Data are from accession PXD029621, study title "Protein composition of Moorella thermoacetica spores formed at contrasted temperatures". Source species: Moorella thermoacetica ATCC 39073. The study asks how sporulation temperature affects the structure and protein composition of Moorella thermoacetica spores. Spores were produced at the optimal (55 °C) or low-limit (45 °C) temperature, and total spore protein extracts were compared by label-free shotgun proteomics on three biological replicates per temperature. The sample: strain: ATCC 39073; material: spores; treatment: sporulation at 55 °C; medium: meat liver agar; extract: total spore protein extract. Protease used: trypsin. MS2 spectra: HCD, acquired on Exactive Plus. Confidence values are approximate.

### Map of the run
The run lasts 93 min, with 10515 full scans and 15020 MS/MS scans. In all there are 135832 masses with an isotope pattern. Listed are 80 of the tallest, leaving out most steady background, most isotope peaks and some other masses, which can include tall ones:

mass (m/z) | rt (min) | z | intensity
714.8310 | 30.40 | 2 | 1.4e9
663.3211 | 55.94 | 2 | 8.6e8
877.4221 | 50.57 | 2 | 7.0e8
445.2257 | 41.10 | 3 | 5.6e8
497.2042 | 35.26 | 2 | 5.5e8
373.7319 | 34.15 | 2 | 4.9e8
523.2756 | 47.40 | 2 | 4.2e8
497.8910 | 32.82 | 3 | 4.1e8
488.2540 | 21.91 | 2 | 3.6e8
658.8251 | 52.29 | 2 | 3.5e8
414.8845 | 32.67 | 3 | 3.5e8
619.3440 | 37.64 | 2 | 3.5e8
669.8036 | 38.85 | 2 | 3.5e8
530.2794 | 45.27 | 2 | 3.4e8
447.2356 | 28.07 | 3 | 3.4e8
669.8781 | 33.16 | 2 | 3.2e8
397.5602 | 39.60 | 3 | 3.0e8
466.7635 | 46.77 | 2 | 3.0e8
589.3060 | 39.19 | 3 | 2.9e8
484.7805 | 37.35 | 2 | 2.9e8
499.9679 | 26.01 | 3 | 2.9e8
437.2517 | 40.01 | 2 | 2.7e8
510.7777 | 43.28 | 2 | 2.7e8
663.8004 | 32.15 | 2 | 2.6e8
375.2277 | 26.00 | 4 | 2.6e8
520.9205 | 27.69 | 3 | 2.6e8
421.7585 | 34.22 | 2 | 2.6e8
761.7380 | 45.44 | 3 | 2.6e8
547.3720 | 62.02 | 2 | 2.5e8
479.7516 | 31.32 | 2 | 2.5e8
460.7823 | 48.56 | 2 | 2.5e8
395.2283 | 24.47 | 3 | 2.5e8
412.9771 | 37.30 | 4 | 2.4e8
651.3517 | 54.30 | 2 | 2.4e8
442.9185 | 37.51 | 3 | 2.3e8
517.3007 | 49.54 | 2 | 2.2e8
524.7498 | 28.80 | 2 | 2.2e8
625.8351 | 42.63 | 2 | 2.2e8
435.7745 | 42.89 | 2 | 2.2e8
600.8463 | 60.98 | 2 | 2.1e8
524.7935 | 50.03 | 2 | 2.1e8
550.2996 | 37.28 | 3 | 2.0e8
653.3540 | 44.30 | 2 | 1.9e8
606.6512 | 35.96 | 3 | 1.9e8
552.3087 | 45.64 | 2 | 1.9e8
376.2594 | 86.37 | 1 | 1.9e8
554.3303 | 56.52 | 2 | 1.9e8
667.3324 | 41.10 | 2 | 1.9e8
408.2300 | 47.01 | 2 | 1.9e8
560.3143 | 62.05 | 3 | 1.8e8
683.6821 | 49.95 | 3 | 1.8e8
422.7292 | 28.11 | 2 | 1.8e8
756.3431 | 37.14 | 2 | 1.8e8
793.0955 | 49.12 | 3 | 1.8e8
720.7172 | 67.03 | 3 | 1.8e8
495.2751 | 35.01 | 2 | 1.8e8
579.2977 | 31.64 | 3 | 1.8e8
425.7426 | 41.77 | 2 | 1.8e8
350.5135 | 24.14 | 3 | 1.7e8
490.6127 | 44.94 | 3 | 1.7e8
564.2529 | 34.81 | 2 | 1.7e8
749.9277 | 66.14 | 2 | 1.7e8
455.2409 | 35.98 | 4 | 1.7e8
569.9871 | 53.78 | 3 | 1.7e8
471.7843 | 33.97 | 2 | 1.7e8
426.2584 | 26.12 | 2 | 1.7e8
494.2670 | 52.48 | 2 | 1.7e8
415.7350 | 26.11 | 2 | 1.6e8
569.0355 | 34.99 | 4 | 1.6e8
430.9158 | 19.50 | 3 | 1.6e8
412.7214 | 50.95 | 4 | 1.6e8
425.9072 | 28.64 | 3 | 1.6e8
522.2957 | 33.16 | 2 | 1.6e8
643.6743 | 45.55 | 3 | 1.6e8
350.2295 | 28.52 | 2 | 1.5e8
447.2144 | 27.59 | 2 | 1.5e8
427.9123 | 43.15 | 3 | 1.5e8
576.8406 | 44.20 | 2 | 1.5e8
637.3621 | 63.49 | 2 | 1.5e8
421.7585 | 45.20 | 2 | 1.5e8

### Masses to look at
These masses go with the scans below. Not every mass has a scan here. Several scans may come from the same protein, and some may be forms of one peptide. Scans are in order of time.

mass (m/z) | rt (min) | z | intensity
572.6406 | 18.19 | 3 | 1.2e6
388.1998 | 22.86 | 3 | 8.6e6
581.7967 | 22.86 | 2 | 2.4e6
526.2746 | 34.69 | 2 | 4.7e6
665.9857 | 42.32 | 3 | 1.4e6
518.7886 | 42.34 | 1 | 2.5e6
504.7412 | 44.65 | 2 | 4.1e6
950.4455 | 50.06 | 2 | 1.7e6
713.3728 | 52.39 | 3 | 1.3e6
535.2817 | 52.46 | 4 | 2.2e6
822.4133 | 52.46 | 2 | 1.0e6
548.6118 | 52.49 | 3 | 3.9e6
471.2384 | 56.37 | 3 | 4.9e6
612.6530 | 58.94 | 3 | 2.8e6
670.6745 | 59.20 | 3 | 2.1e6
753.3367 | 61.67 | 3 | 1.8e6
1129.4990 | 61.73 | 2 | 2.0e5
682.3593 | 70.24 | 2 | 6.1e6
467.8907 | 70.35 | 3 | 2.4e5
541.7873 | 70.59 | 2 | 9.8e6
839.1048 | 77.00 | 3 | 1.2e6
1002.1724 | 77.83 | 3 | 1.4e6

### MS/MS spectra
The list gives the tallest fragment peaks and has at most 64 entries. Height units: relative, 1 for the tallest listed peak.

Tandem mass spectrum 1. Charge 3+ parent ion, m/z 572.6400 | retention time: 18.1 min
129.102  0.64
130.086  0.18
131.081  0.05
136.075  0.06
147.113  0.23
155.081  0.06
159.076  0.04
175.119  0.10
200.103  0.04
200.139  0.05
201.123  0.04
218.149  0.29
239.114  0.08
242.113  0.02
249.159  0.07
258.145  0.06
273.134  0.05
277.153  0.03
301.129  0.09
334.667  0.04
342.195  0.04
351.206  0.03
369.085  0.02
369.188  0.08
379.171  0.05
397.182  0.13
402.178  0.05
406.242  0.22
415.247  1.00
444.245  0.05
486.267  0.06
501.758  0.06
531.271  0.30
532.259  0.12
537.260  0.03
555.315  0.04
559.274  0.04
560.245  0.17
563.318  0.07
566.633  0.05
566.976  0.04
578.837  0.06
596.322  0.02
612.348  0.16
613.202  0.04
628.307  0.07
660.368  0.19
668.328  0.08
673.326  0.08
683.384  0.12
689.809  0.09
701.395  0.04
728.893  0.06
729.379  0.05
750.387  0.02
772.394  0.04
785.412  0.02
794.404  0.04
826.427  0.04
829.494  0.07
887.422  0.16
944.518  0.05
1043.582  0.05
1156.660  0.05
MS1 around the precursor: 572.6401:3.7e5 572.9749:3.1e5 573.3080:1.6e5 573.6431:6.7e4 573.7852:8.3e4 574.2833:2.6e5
Fragment annotation:
129.102 → y1-H2O
130.086 → y1-NH3
131.081 → a2
136.075 → imm Y
147.113 → y1
159.076 → b2
200.139 → y2-H2O
201.123 → y2-NH3
218.149 → y2
239.114 → int(TH)
242.113 → b3-H2O
249.159 → int(YI-CO)
273.134 → int(HY-CO)
277.153 → int(YI)
301.129 → int(HY)
369.188 → a4
379.171 → b4-H2O
397.182 → b4
402.178 → int(THY)
406.242 → y7-H2O^2+
415.247 → y7^2+
444.245 → y4
486.267 → y12^3+
555.315 → y5-NH3
560.245 → b5
566.633 → parent-H2O^3+
578.837 → y10^2+
660.368 → y11^2+
673.326 → b6
728.893 → y12^2+
772.394 → b7
785.412 → b14^2+
829.494 → y7
887.422 → b8
944.518 → y8
1043.582 → y9
1156.660 → y10
Interpretation: ASTHYIVDTRKPEAK
ID confidence: 99%
Also possible: nothing close
From: Pyridoxal-5'-phosphate-dependent enzyme, beta subunit (Moth_2000, Q2RGZ3)

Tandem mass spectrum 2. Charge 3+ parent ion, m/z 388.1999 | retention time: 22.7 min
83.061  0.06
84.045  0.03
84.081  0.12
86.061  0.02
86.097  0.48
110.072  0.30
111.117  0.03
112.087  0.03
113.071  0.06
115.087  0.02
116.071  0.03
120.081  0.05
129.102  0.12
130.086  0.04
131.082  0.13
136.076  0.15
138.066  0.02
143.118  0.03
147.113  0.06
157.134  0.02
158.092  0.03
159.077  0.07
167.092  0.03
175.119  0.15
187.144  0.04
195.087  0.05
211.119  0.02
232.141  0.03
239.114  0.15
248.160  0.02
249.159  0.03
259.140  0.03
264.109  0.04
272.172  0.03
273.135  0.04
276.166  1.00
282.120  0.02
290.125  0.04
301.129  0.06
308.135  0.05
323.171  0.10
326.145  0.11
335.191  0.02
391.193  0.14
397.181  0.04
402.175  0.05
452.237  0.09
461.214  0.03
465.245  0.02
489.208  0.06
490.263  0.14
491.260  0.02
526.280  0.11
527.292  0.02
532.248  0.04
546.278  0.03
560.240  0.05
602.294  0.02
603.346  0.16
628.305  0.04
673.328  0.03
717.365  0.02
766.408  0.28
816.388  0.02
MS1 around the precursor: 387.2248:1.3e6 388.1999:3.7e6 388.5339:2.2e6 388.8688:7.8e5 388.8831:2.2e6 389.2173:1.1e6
Relative to scan 1, this peptide measures about 553.32 Da lighter. Shared peaks include scan 1's b2, b4, b5 and b6. Moved by the same mass, divided by the ion's charge: that scan's y7 to 276.166 (y2 here), y8 to 391.193 (y3 here), y9 to 490.263 (y4 here), y10 to 603.346 (y5 here), y12^2+ to 452.237 (y7^2+ here).
Fragment annotation:
86.097 → imm L/I
110.072 → imm H
112.087 → imm R-NH3
131.082 → a2
136.076 → imm Y
158.092 → y1-NH3
159.077 → b2
175.119 → y1
211.119 → int(TH-CO)
239.114 → int(TH)
259.140 → y2-NH3
273.135 → int(HY-CO)
276.166 → y2
301.129 → int(HY)
308.135 → int(STH-H2O)
326.145 → int(STH)
391.193 → y3
397.181 → b4
402.175 → int(THY)
452.237 → y7^2+
489.208 → int(STHY)
490.263 → y4
532.248 → a5
546.278 → y9^2+
560.240 → b5
603.346 → y5
673.328 → b6
766.408 → y6
Interpretation: ASTHYIVDTR
ID confidence: 99%
Also possible: nothing close
From: Pyridoxal-5'-phosphate-dependent enzyme, beta subunit (Moth_2000, Q2RGZ3)

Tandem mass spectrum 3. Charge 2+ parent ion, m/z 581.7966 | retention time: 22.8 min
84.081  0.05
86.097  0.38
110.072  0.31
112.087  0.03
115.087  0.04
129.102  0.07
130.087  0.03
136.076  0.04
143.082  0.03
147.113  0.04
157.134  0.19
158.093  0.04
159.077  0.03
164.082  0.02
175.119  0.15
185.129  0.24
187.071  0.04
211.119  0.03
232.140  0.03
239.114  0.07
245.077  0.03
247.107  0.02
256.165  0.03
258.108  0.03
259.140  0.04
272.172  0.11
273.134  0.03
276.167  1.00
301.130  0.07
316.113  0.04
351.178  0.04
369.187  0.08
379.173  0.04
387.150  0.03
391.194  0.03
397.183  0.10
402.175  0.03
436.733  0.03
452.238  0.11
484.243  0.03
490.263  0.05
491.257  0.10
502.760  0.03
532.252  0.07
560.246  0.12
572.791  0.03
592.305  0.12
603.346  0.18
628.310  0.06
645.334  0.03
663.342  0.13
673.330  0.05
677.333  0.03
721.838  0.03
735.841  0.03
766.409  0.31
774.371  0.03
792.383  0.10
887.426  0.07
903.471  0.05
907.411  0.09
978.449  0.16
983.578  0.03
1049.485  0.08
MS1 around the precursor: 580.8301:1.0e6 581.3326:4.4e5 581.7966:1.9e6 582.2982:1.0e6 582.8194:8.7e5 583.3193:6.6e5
Same neutral mass as scan 2, at another charge and at about the same time. The peaks in common include scan 2's b6, y1, y2, y3, y4, y5, y6 and y7^2+.
Fragment annotation:
86.097 → imm L/I
110.072 → imm H
112.087 → imm R-NH3
136.076 → imm Y
158.093 → y1-NH3
159.077 → b2
175.119 → y1
211.119 → int(TH-CO)
239.114 → int(TH)
259.140 → y2-NH3
273.134 → int(HY-CO)
276.167 → y2
301.130 → int(HY)
369.187 → a4
379.173 → b4-H2O
391.194 → y3
397.183 → b4
402.175 → int(THY)
452.238 → y7^2+
490.263 → y4
502.760 → y8^2+
532.252 → a5
560.246 → b5
572.791 → parent-H2O^2+
603.346 → y5
645.334 → a6
673.330 → b6
766.409 → y6
887.426 → b8
903.471 → y7
Interpretation: ASTHYIVDTR
ID confidence: 99%
Also possible: nothing close
From: Pyridoxal-5'-phosphate-dependent enzyme, beta subunit (Moth_2000, Q2RGZ3)

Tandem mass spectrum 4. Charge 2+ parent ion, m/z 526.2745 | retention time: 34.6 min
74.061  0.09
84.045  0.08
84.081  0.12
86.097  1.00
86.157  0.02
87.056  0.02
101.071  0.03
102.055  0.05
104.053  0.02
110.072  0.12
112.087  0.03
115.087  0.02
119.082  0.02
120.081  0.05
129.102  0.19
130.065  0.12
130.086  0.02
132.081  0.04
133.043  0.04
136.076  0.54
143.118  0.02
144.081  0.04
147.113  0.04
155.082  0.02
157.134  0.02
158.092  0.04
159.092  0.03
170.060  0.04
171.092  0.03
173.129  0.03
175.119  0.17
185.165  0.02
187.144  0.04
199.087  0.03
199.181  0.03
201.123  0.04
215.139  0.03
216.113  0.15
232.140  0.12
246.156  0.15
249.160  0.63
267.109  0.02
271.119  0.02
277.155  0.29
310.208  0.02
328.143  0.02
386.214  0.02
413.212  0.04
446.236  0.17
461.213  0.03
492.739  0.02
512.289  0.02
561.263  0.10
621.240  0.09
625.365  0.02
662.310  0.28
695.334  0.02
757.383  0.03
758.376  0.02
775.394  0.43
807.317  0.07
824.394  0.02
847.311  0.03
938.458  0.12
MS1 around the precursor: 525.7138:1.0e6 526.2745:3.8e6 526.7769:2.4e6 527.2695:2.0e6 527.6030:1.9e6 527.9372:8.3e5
Fragment annotation:
74.061 → imm T
84.045 → imm E-H2O
86.097 → imm L/I
102.055 → imm E
112.087 → imm R-NH3
136.076 → imm Y
158.092 → y1-NH3
175.119 → y1
187.144 → int(LT-CO)
215.139 → int(LT)
246.156 → y2
249.160 → a2
277.155 → b2
446.236 → y4
561.263 → y5
662.310 → y6
757.383 → y7-H2O
775.394 → y7
938.458 → y8
Interpretation: IYLTDAEAR
ID confidence: 99%
Also possible: nothing close
From: Nitrilase/cyanide hydratase and apolipoprotein N-acyltransferase (Moth_2086, Q2RGR0)

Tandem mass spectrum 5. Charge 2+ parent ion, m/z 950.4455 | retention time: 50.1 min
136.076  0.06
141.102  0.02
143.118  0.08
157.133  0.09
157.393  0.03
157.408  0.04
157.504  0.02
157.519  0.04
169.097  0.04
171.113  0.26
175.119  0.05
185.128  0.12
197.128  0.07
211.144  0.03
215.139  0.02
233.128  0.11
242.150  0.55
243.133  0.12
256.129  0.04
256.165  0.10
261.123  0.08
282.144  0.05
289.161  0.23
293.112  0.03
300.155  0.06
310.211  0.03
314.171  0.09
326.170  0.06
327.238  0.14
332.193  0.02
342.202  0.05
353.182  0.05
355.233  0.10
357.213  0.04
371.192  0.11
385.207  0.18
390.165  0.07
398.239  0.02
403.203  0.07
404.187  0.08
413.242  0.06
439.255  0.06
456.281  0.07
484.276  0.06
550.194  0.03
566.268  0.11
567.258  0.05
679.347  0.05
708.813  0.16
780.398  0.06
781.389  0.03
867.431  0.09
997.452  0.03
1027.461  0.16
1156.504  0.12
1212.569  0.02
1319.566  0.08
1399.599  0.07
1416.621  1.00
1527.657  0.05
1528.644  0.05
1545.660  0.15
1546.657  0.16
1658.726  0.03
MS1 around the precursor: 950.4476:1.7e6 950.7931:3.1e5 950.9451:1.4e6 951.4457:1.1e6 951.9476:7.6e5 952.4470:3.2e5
Fragment annotation:
136.076 → imm Y
143.118 → a2
157.133 → int(AL-CO)
171.113 → b2
175.119 → y1
185.128 → int(AL)
197.128 → int(TL-H2O)
215.139 → int(TL)
233.128 → int(PY-CO)
242.150 → b3
243.133 → int(LE)
256.165 → int(AAL)
261.123 → int(PY)
289.161 → y3
293.112 → int(YE)
314.171 → int(ALE)
327.238 → a4
355.233 → b4
385.207 → int(AALE)
390.165 → int(EPY)
403.203 → y4
456.281 → a5
484.276 → b5
550.194 → int(PYEC[+57.0215])
566.268 → y5
679.347 → y6
708.813 → y12^2+
780.398 → y7
867.431 → y8
1027.461 → y9
1156.504 → y10
1319.566 → y11
1399.599 → y12-NH3
1416.621 → y12
1527.657 → y13-H2O
1528.644 → y13-NH3
1545.660 → y13
1546.657 → y13 13C
Interpretation: VAALEPYEC[+57.0215]STLYNGGR
ID confidence: 99%
Also possible: nothing close
From: Pyridoxal-5'-phosphate-dependent enzyme, beta subunit (Moth_2000, Q2RGZ3)

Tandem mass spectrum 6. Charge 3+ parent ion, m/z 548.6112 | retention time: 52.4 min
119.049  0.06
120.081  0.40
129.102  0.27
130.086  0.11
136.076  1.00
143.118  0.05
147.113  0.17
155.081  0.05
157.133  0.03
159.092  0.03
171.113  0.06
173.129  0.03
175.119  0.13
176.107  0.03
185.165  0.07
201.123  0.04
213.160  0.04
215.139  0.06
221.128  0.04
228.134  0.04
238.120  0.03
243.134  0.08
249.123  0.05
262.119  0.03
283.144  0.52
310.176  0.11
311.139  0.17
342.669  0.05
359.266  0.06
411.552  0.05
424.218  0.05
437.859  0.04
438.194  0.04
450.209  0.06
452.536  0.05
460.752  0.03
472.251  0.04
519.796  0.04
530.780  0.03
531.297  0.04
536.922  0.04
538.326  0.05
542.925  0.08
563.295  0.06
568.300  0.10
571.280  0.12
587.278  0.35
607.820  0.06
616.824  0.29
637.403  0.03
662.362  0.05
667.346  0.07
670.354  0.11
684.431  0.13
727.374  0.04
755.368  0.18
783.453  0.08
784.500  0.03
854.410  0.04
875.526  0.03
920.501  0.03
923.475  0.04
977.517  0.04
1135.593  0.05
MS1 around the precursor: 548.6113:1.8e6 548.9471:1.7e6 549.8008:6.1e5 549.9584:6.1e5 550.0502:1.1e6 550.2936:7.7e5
Fragment annotation:
120.081 → imm F
129.102 → y1-H2O
130.086 → y1-NH3
136.076 → imm Y
147.113 → y1
155.081 → int(PG)
185.165 → int(LV-CO)
213.160 → int(LV)
221.128 → int(FT-CO)
249.123 → int(FT)
262.119 → int(FN)
283.144 → a2
310.176 → y2
311.139 → b2
411.552 → y11^3+
424.218 → y3
450.209 → int(PGTGH)
460.752 → y7^2+
530.780 → y9-H2O^2+
563.295 → int(PGTGHL)
568.300 → y10^2+
571.280 → y4
607.820 → y11-H2O^2+
616.824 → y11^2+
667.346 → y12^2+
670.354 → y5
920.501 → y7
977.517 → y8
1135.593 → y10
Interpretation: YFTPGTGHLVFNYK
ID confidence: 99%
Also possible: nothing close
From: Nitrilase/cyanide hydratase and apolipoprotein N-acyltransferase (Moth_2086, Q2RGR0)

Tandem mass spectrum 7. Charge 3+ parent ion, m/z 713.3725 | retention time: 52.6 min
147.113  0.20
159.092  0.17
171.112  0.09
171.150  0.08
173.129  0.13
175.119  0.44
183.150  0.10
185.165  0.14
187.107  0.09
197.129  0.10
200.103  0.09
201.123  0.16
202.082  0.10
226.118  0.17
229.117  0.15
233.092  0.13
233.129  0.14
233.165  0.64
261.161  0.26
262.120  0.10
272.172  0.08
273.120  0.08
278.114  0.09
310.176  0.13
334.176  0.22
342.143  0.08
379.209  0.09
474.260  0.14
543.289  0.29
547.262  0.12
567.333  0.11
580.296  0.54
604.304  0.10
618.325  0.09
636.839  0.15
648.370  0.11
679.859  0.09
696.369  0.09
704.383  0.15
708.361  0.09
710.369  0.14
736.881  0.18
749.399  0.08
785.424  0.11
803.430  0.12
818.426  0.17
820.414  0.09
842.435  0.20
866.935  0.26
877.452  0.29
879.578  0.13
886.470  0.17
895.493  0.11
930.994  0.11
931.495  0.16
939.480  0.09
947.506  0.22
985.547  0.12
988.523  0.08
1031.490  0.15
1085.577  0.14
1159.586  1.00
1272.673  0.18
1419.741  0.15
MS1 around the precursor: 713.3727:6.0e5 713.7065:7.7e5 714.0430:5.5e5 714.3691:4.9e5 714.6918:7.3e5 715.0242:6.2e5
Fragment annotation:
147.113 → y1
233.165 → a2
261.161 → b2
273.120 → int(NSA)
334.176 → int(SVF)
474.260 → y8^2+
580.296 → y10^2+
636.839 → y11^2+
704.383 → y5
710.369 → y12^2+
803.430 → y14^2+
939.480 → y17^2+
947.506 → y8
1159.586 → y10
1272.673 → y11
1419.741 → y12
Interpretation: LFNSASVFLPDGSVHTYRK
ID confidence: 99%
Also possible: nothing close
From: Nitrilase/cyanide hydratase and apolipoprotein N-acyltransferase (Moth_2086, Q2RGR0)

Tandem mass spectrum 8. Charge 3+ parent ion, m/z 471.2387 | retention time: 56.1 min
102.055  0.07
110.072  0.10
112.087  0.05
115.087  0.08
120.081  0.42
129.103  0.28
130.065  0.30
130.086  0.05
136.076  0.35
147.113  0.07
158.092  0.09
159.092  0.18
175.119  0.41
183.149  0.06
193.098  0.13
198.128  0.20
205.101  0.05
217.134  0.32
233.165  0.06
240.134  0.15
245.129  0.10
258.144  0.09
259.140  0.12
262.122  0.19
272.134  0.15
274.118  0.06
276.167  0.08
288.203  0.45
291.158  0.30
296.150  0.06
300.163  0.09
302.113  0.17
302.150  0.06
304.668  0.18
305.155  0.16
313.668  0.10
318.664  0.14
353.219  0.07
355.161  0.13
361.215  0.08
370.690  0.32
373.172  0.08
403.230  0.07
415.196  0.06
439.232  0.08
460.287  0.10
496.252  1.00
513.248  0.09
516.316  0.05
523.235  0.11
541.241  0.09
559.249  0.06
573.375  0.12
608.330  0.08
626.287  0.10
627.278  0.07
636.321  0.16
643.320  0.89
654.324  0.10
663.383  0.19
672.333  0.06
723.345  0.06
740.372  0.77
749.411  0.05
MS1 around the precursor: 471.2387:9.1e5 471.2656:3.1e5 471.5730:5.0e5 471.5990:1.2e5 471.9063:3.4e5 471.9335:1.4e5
Fragment annotation:
102.055 → a1
112.087 → imm R-NH3
120.081 → imm F
136.076 → imm Y
158.092 → y1-NH3
159.092 → imm W
175.119 → y1
217.134 → int(PF-CO)
240.134 → b2-H2O
245.129 → int(PF)
258.144 → b2
259.140 → y2-NH3
274.118 → int(DW-CO)
276.167 → y2
302.113 → int(DW)
302.150 → int(PFG)
355.161 → b3-H2O
370.690 → y6^2+
373.172 → b3
415.196 → int(DWL)
439.232 → y3
496.252 → y4
541.241 → b4-H2O
559.249 → b4
643.320 → y5
654.324 → b5-H2O
672.333 → b5
723.345 → y6-NH3
740.372 → y6
Interpretation: EKDWLPFGYTR
ID confidence: 99%
Also possible: nothing close
From: Pyridoxal-5'-phosphate-dependent enzyme, beta subunit (Moth_2000, Q2RGZ3)

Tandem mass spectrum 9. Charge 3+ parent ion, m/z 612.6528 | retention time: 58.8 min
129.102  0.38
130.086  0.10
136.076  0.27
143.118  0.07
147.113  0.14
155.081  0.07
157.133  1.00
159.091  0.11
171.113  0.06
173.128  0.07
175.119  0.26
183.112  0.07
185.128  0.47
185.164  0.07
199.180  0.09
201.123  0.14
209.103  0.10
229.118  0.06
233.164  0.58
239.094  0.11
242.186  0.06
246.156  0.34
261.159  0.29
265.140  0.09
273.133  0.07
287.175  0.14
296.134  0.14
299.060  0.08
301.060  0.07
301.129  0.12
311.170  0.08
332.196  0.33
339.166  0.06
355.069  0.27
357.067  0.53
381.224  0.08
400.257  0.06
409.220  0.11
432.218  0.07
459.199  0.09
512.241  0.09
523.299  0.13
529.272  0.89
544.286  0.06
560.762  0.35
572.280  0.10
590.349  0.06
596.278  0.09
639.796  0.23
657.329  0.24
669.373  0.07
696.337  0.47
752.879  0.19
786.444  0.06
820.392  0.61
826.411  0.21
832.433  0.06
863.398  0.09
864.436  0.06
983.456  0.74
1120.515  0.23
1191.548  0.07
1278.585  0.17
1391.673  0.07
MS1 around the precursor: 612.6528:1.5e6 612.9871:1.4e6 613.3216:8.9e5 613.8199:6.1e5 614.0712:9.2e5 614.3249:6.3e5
Fragment annotation:
136.076 → imm Y
155.081 → int(PG)
157.133 → a2
173.128 → int(LS-CO)
175.119 → y1
183.112 → int(LS-H2O)
185.128 → b2
201.123 → int(LS)
209.103 → int(AH)
233.164 → int(LF-CO)
246.156 → y2
261.159 → int(LF)
265.140 → y5^2+
273.133 → int(HY-CO)
296.134 → int(SAH)
301.129 → int(HY)
332.196 → b3
409.220 → int(LSAH)
432.218 → y4
459.199 → int(SAHY)
512.241 → y5-NH3
529.272 → y5
560.762 → y9^2+
596.278 → y10^2+
639.796 → y11^2+
657.329 → y6
696.337 → y12^2+
752.879 → y13^2+
820.392 → y7
826.411 → y14^2+
983.456 → y8
1120.515 → y9
1191.548 → y10
1278.585 → y11
1391.673 → y12
Interpretation: ALFILSAHYYQPGEAR
ID confidence: 99%
Also possible: nothing close
From: Nitrilase/cyanide hydratase and apolipoprotein N-acyltransferase (Moth_2086, Q2RGR0)

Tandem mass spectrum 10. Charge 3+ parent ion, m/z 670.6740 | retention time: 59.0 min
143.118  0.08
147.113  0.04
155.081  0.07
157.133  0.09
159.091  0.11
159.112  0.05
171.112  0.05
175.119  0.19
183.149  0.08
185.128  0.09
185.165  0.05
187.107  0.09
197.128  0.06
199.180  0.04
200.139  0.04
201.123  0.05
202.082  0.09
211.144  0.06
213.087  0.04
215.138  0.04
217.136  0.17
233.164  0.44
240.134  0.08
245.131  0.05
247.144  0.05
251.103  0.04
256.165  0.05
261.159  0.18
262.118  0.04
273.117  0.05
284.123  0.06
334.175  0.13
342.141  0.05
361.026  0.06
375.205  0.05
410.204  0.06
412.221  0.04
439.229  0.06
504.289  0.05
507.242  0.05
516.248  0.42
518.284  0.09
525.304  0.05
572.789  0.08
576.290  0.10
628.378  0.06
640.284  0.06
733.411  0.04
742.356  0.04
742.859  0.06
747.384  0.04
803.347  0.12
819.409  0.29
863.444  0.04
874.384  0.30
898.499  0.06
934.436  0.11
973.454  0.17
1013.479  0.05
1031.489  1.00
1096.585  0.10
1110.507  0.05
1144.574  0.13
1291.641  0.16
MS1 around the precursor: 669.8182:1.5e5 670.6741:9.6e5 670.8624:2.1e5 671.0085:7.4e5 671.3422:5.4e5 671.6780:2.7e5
Against scan 7, this peptide measures about 128.10 Da lighter. Recurring here: that scan's b2. Moved by the same mass, divided by the ion's charge: that scan's y5 to 576.290 (y4 here), y8 to 819.409 (y7 here), y8^2+ to 410.204 (y7^2+ here), y10 to 1031.489 (y9 here), y10^2+ to 516.248 (y9^2+ here).
Fragment annotation:
159.112 → int(SV-CO)
175.119 → y1
183.149 → int(LP-CO)
187.107 → int(SV)
202.082 → int(NS)
211.144 → int(LP)
213.087 → int(PD)
233.164 → a2
247.144 → int(VF)
261.159 → b2
262.118 → int(FN)
273.117 → int(NSA)
334.175 → int(SVF)
375.205 → b3
410.204 → y7^2+
439.229 → y3
507.242 → y9-H2O^2+
516.248 → y9^2+
572.789 → y10^2+
576.290 → y4
819.409 → y7
934.436 → y8
1013.479 → y9-H2O
1031.489 → y9
1144.574 → y10
1291.641 → y11
Interpretation: LFNSASVFLPDGSVHTYR
ID confidence: 99%
Also possible: nothing close
From: Nitrilase/cyanide hydratase and apolipoprotein N-acyltransferase (Moth_2086, Q2RGR0)

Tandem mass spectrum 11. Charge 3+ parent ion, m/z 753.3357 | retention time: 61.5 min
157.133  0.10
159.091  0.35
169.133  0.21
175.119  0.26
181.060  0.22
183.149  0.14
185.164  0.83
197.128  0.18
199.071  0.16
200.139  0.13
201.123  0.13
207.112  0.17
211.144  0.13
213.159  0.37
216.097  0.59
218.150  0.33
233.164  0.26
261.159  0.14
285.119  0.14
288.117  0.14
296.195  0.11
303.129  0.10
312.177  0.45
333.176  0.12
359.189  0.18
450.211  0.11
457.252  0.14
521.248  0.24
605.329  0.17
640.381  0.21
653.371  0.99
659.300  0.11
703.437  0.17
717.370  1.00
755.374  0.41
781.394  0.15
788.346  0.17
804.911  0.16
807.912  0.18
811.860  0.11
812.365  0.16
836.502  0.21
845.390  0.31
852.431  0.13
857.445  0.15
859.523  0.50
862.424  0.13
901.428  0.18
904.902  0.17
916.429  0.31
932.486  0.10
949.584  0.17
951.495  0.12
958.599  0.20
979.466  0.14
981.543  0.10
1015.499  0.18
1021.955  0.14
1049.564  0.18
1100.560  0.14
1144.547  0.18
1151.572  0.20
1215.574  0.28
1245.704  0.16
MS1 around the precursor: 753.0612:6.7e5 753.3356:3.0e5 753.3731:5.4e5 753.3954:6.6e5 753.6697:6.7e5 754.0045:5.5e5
Fragment annotation:
159.091 → imm W
199.071 → b2-NH3
200.139 → y2-H2O
201.123 → y2-NH3
216.097 → b2
218.150 → y2
285.119 → b3-H2O
303.129 → b3
333.176 → y3
659.300 → y5
788.346 → y6
811.860 → y13^2+
812.365 → y13^2+ 13C
901.428 → y7
904.902 → y14^2+
1021.955 → y16^2+
1100.560 → y9
Interpretation: SQSFWDDEYAKIEYYDAK
ID confidence: 99%
Also possible: nothing close
From: Pyridoxal-5'-phosphate-dependent enzyme, beta subunit (Moth_2000, Q2RGZ3)
Another precursor seems to contribute: ALKYEPFTVYTNLPVAGAM[+15.9949]R [z=3] - y1 175.119, y4 450.211, y5 521.248, b5 605.329, y7 717.370, b9 1049.564

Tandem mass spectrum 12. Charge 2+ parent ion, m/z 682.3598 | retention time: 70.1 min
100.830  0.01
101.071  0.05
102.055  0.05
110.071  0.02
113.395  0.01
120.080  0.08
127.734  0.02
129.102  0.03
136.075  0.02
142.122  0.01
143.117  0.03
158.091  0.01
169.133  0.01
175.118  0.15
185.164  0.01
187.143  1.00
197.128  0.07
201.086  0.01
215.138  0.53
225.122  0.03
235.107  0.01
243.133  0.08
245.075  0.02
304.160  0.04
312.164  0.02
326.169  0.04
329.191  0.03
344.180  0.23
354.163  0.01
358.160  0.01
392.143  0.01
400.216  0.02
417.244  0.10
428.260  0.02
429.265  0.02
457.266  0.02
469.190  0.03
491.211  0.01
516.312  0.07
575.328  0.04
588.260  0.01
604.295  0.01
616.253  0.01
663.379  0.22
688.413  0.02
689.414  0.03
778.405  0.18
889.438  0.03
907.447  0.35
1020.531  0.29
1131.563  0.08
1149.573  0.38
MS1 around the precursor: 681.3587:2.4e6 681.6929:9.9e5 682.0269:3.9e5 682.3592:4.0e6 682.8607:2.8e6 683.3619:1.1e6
Fragment annotation:
102.055 → imm E
120.080 → imm F
158.091 → y1-NH3
175.118 → y1
187.143 → a2
197.128 → b2-H2O
215.138 → b2
225.122 → int(LE-H2O)
243.133 → int(LE)
245.075 → int(ED)
304.160 → y2
326.169 → b3-H2O
344.180 → b3
358.160 → int(IED)
392.143 → int(EDF)
400.216 → y3-NH3
417.244 → y3
429.265 → a4
457.266 → b4
491.211 → int(EDFV)
516.312 → y4
663.379 → y5
778.405 → y6
889.438 → y7-H2O
907.447 → y7
1020.531 → y8
1131.563 → y9-H2O
1149.573 → y9
Interpretation: TLEIEDFVLER
ID confidence: 99%
Also possible: nothing close
From: Pyridoxal-5'-phosphate-dependent enzyme, beta subunit (Moth_2000, Q2RGZ3)

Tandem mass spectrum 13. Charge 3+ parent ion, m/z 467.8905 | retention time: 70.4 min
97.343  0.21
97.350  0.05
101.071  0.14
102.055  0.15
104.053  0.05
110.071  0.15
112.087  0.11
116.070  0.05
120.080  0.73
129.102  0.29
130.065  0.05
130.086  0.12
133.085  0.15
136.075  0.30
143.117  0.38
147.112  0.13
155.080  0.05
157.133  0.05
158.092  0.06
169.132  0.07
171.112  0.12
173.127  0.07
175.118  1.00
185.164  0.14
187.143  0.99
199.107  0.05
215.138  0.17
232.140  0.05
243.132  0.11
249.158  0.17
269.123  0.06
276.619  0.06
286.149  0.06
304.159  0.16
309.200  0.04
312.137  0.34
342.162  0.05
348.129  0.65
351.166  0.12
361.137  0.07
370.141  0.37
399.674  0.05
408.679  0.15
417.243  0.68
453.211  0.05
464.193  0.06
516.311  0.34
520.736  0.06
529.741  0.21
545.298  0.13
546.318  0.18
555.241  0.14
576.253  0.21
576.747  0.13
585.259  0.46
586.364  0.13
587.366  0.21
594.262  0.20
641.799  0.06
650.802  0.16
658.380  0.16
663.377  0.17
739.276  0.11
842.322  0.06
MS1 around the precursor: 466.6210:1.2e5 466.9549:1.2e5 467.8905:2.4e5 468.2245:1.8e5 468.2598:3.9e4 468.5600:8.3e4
Compared with scan 12, this peptide measures about 37.94 Da heavier. Shared peaks include scan 12's b2, y1, y2, y3, y4 and y5.
Fragment annotation:
102.055 → imm E
112.087 → imm R-NH3
120.080 → imm F
158.092 → y1-NH3
175.118 → y1
187.143 → a2
215.138 → b2
243.132 → int(LE)
286.149 → y2-H2O
304.159 → y2
399.674 → y6-H2O^2+
408.679 → y6^2+
417.243 → y3
464.193 → y7-H2O^2+
516.311 → y4
520.736 → y8-H2O^2+
529.741 → y8^2+
585.259 → y9-H2O^2+
594.262 → y9^2+
641.799 → y10-H2O^2+
650.802 → y10^2+
663.377 → y5
739.276 → b6
Interpretation: TLEIEDFVLER plus a calcium ion in place of two protons (+37.947 Da), site not determined
ID confidence: 90%
Also possible: nothing close
From: Pyridoxal-5'-phosphate-dependent enzyme, beta subunit (Moth_2000, Q2RGZ3)

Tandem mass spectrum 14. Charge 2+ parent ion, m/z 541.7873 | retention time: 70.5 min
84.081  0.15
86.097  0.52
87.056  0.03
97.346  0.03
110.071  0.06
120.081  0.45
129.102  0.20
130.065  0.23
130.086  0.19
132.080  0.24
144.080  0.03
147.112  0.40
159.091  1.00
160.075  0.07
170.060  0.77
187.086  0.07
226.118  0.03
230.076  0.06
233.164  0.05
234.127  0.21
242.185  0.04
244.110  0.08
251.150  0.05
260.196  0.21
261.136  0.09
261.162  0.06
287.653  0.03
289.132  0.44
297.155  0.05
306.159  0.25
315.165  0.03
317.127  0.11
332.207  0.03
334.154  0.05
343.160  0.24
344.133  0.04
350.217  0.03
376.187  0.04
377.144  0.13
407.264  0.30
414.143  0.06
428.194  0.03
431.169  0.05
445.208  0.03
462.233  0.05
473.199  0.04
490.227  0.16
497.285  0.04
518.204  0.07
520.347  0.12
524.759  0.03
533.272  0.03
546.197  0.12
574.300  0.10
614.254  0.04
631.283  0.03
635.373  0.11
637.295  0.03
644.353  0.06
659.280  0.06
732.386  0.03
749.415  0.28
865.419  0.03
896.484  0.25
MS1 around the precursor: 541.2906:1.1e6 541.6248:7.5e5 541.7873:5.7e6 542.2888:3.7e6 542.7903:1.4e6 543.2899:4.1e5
Fragment annotation:
84.081 → imm K-NH3
86.097 → imm L/I
87.056 → imm N
120.081 → imm F
129.102 → y1-H2O
130.086 → y1-NH3
147.112 → y1
159.091 → imm W
230.076 → int(ND)
242.185 → y2-H2O
260.196 → y2
306.159 → a2
334.154 → b2
343.160 → int(NDI)
376.187 → int(DIF)
377.144 → int(FND)
407.264 → y3
431.169 → b3-NH3
490.227 → int(FNDI)
520.347 → y4
533.272 → parent-NH3^2+
546.197 → b4-NH3
635.373 → y5
659.280 → b5-NH3
732.386 → y6-NH3
749.415 → y6
896.484 → y7
Interpretation: WFNDIFLK
ID confidence: 99%
Also possible: nothing close
From: Pyridoxal-5'-phosphate-dependent enzyme, beta subunit (Moth_2000, Q2RGZ3)
Another precursor seems to contribute: HLVFFIGSFPGAAMK [z=3] - b2 251.150, b3 350.217, b4 497.285, y6 574.300, b5 644.353, y9 865.419

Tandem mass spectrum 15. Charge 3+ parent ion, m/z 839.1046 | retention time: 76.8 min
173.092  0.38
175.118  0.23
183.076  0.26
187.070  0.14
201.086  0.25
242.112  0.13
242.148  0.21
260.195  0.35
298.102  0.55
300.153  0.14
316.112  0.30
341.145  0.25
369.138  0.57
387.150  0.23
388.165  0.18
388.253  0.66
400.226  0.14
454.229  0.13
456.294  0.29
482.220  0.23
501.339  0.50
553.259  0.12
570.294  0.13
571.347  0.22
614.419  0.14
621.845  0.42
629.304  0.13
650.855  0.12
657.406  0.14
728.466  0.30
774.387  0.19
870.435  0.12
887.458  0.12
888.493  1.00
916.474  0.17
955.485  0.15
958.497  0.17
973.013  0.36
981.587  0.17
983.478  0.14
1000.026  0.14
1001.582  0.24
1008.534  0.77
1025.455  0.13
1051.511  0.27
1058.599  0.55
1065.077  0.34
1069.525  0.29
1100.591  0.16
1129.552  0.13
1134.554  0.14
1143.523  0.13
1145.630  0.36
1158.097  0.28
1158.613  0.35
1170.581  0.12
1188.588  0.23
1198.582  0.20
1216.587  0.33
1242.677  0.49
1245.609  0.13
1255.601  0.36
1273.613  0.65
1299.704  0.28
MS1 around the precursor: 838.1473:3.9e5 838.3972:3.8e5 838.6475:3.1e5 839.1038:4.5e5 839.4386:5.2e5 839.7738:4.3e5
Fragment annotation:
173.092 → a2
183.076 → b2-H2O
187.070 → int(AD)
201.086 → b2
242.112 → int(GPS)
242.148 → int(LGA)
260.195 → y2
298.102 → b3-H2O
300.153 → int(DAL)
316.112 → b3
369.138 → b4-H2O
387.150 → b4
388.165 → int(IC[+57.0215]N)
388.253 → y4
482.220 → b5-H2O
501.339 → y5
553.259 → b6-H2O
614.419 → y6
621.845 → y12^2+
728.466 → y7
888.493 → y8
916.474 → y17^2+
955.485 → b9
973.013 → y18^2+
1000.026 → y19-NH3^2+
1001.582 → y9
1008.534 → y19^2+
1051.511 → b10-H2O
1058.599 → y10
1065.077 → y20^2+
1069.525 → b10
1100.591 → y21^2+
1145.630 → y11
1158.097 → y22^2+
1188.588 → a11
1198.582 → b11-H2O
1216.587 → b11
1242.677 → y12
1245.609 → a12
1255.601 → b12-H2O
1273.613 → b12
1299.704 → y13
Interpretation: EADALALRDNFGPSGIC[+57.0215]NILGAIK
ID confidence: 99%
Also possible: nothing close
From: Pyridoxal-5'-phosphate-dependent enzyme, beta subunit (Moth_2000, Q2RGZ3)

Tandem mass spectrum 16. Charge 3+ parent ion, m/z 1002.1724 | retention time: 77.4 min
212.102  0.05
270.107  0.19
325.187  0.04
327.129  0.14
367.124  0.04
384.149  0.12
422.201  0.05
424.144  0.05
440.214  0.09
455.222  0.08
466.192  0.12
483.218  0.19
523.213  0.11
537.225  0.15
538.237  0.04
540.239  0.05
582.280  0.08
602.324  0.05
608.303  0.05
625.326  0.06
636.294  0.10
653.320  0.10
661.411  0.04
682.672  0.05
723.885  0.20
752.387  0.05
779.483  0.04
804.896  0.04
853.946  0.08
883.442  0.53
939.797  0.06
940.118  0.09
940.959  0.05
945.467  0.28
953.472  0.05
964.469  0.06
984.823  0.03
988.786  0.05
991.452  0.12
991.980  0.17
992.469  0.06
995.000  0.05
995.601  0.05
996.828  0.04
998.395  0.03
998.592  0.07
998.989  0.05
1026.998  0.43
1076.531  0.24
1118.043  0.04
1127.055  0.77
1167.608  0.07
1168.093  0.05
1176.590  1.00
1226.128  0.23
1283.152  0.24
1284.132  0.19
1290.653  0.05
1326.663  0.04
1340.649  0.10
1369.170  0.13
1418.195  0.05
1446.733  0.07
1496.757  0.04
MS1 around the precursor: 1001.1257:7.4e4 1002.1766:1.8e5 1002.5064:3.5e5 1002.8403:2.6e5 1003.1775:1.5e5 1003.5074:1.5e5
Fragment annotation:
212.102 → int(GPG)
270.107 → int(PGD)
325.187 → b4
327.129 → int(GPGD)
384.149 → int(PGDN)
422.201 → b5-H2O
440.214 → b5
483.218 → int(PGDNV)
537.225 → b6-NH3
602.324 → y5
625.326 → a7
636.294 → b7-NH3
653.320 → b7
723.885 → y12^2+
752.387 → b8
883.442 → y15^2+
940.959 → y16^2+
945.467 → y26^3+
964.469 → y27^3+
1026.998 → y18^2+
1076.531 → y19^2+
1118.043 → y20-H2O^2+
1127.055 → y20^2+
1167.608 → y21-H2O^2+
1168.093 → y21-NH3^2+
1176.590 → y21^2+
1226.128 → y22^2+
1283.152 → y23^2+
1290.653 → y11
1340.649 → y24^2+
1369.170 → y25^2+
Interpretation: LGPGDNVVTVATDGFDRYPSVLENLAER
ID confidence: 90%
Also possible: nothing close
From: Pyridoxal-5'-phosphate-dependent enzyme, beta subunit (Moth_2000, Q2RGZ3)

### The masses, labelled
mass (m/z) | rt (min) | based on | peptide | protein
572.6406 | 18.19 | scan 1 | ASTHYIVDTRKPEAK | Pyridoxal-5'-phosphate-dependent enzyme, beta subunit (Q2RGZ3)
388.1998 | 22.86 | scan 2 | ASTHYIVDTR | Pyridoxal-5'-phosphate-dependent enzyme, beta subunit (Q2RGZ3)
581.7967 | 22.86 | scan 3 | ASTHYIVDTR | Pyridoxal-5'-phosphate-dependent enzyme, beta subunit (Q2RGZ3)
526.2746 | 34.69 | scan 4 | IYLTDAEAR | Nitrilase/cyanide hydratase and apolipoprotein N-acyltransferase (Q2RGR0)
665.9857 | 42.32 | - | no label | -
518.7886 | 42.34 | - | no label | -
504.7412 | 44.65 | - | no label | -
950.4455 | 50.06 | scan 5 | VAALEPYEC[+57.0215]STLYNGGR | Pyridoxal-5'-phosphate-dependent enzyme, beta subunit (Q2RGZ3)
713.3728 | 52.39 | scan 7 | LFNSASVFLPDGSVHTYRK | Nitrilase/cyanide hydratase and apolipoprotein N-acyltransferase (Q2RGR0)
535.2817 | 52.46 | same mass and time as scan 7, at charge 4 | LFNSASVFLPDGSVHTYRK | Nitrilase/cyanide hydratase and apolipoprotein N-acyltransferase (Q2RGR0)
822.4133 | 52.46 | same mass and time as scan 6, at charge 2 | YFTPGTGHLVFNYK | Nitrilase/cyanide hydratase and apolipoprotein N-acyltransferase (Q2RGR0)
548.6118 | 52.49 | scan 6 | YFTPGTGHLVFNYK | Nitrilase/cyanide hydratase and apolipoprotein N-acyltransferase (Q2RGR0)
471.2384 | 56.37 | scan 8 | EKDWLPFGYTR | Pyridoxal-5'-phosphate-dependent enzyme, beta subunit (Q2RGZ3)
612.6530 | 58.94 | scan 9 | ALFILSAHYYQPGEAR | Nitrilase/cyanide hydratase and apolipoprotein N-acyltransferase (Q2RGR0)
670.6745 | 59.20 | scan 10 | LFNSASVFLPDGSVHTYR | Nitrilase/cyanide hydratase and apolipoprotein N-acyltransferase (Q2RGR0)
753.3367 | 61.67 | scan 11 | SQSFWDDEYAKIEYYDAK | Pyridoxal-5'-phosphate-dependent enzyme, beta subunit (Q2RGZ3)
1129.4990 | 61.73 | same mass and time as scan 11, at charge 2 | SQSFWDDEYAKIEYYDAK | Pyridoxal-5'-phosphate-dependent enzyme, beta subunit (Q2RGZ3)
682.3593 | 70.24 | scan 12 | TLEIEDFVLER | Pyridoxal-5'-phosphate-dependent enzyme, beta subunit (Q2RGZ3)
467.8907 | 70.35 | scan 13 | TLEIEDFVLER, carrying a calcium ion in place of two protons (+37.947 Da) at an undetermined site | Pyridoxal-5'-phosphate-dependent enzyme, beta subunit (Q2RGZ3)
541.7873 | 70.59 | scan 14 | WFNDIFLK | Pyridoxal-5'-phosphate-dependent enzyme, beta subunit (Q2RGZ3)
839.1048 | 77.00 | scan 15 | EADALALRDNFGPSGIC[+57.0215]NILGAIK | Pyridoxal-5'-phosphate-dependent enzyme, beta subunit (Q2RGZ3)
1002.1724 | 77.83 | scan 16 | LGPGDNVVTVATDGFDRYPSVLENLAER | Pyridoxal-5'-phosphate-dependent enzyme, beta subunit (Q2RGZ3)

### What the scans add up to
- Scans 1, 2, 3, 5, 8, 11, 12, 13, 14, 15 and 16: 9 peptides of Pyridoxal-5'-phosphate-dependent enzyme, beta subunit (Moth_2000, Q2RGZ3). These scans cover residues 243-259, 313-336, 343-404, 412-422 and 430-447 of its 452 residues.
- Scans 4, 6, 7, 9 and 10: 5 peptides of Nitrilase/cyanide hydratase and apolipoprotein N-acyltransferase (Moth_2086, Q2RGR0). These scans cover residues 90-131 and 159-174 of its 245 residues.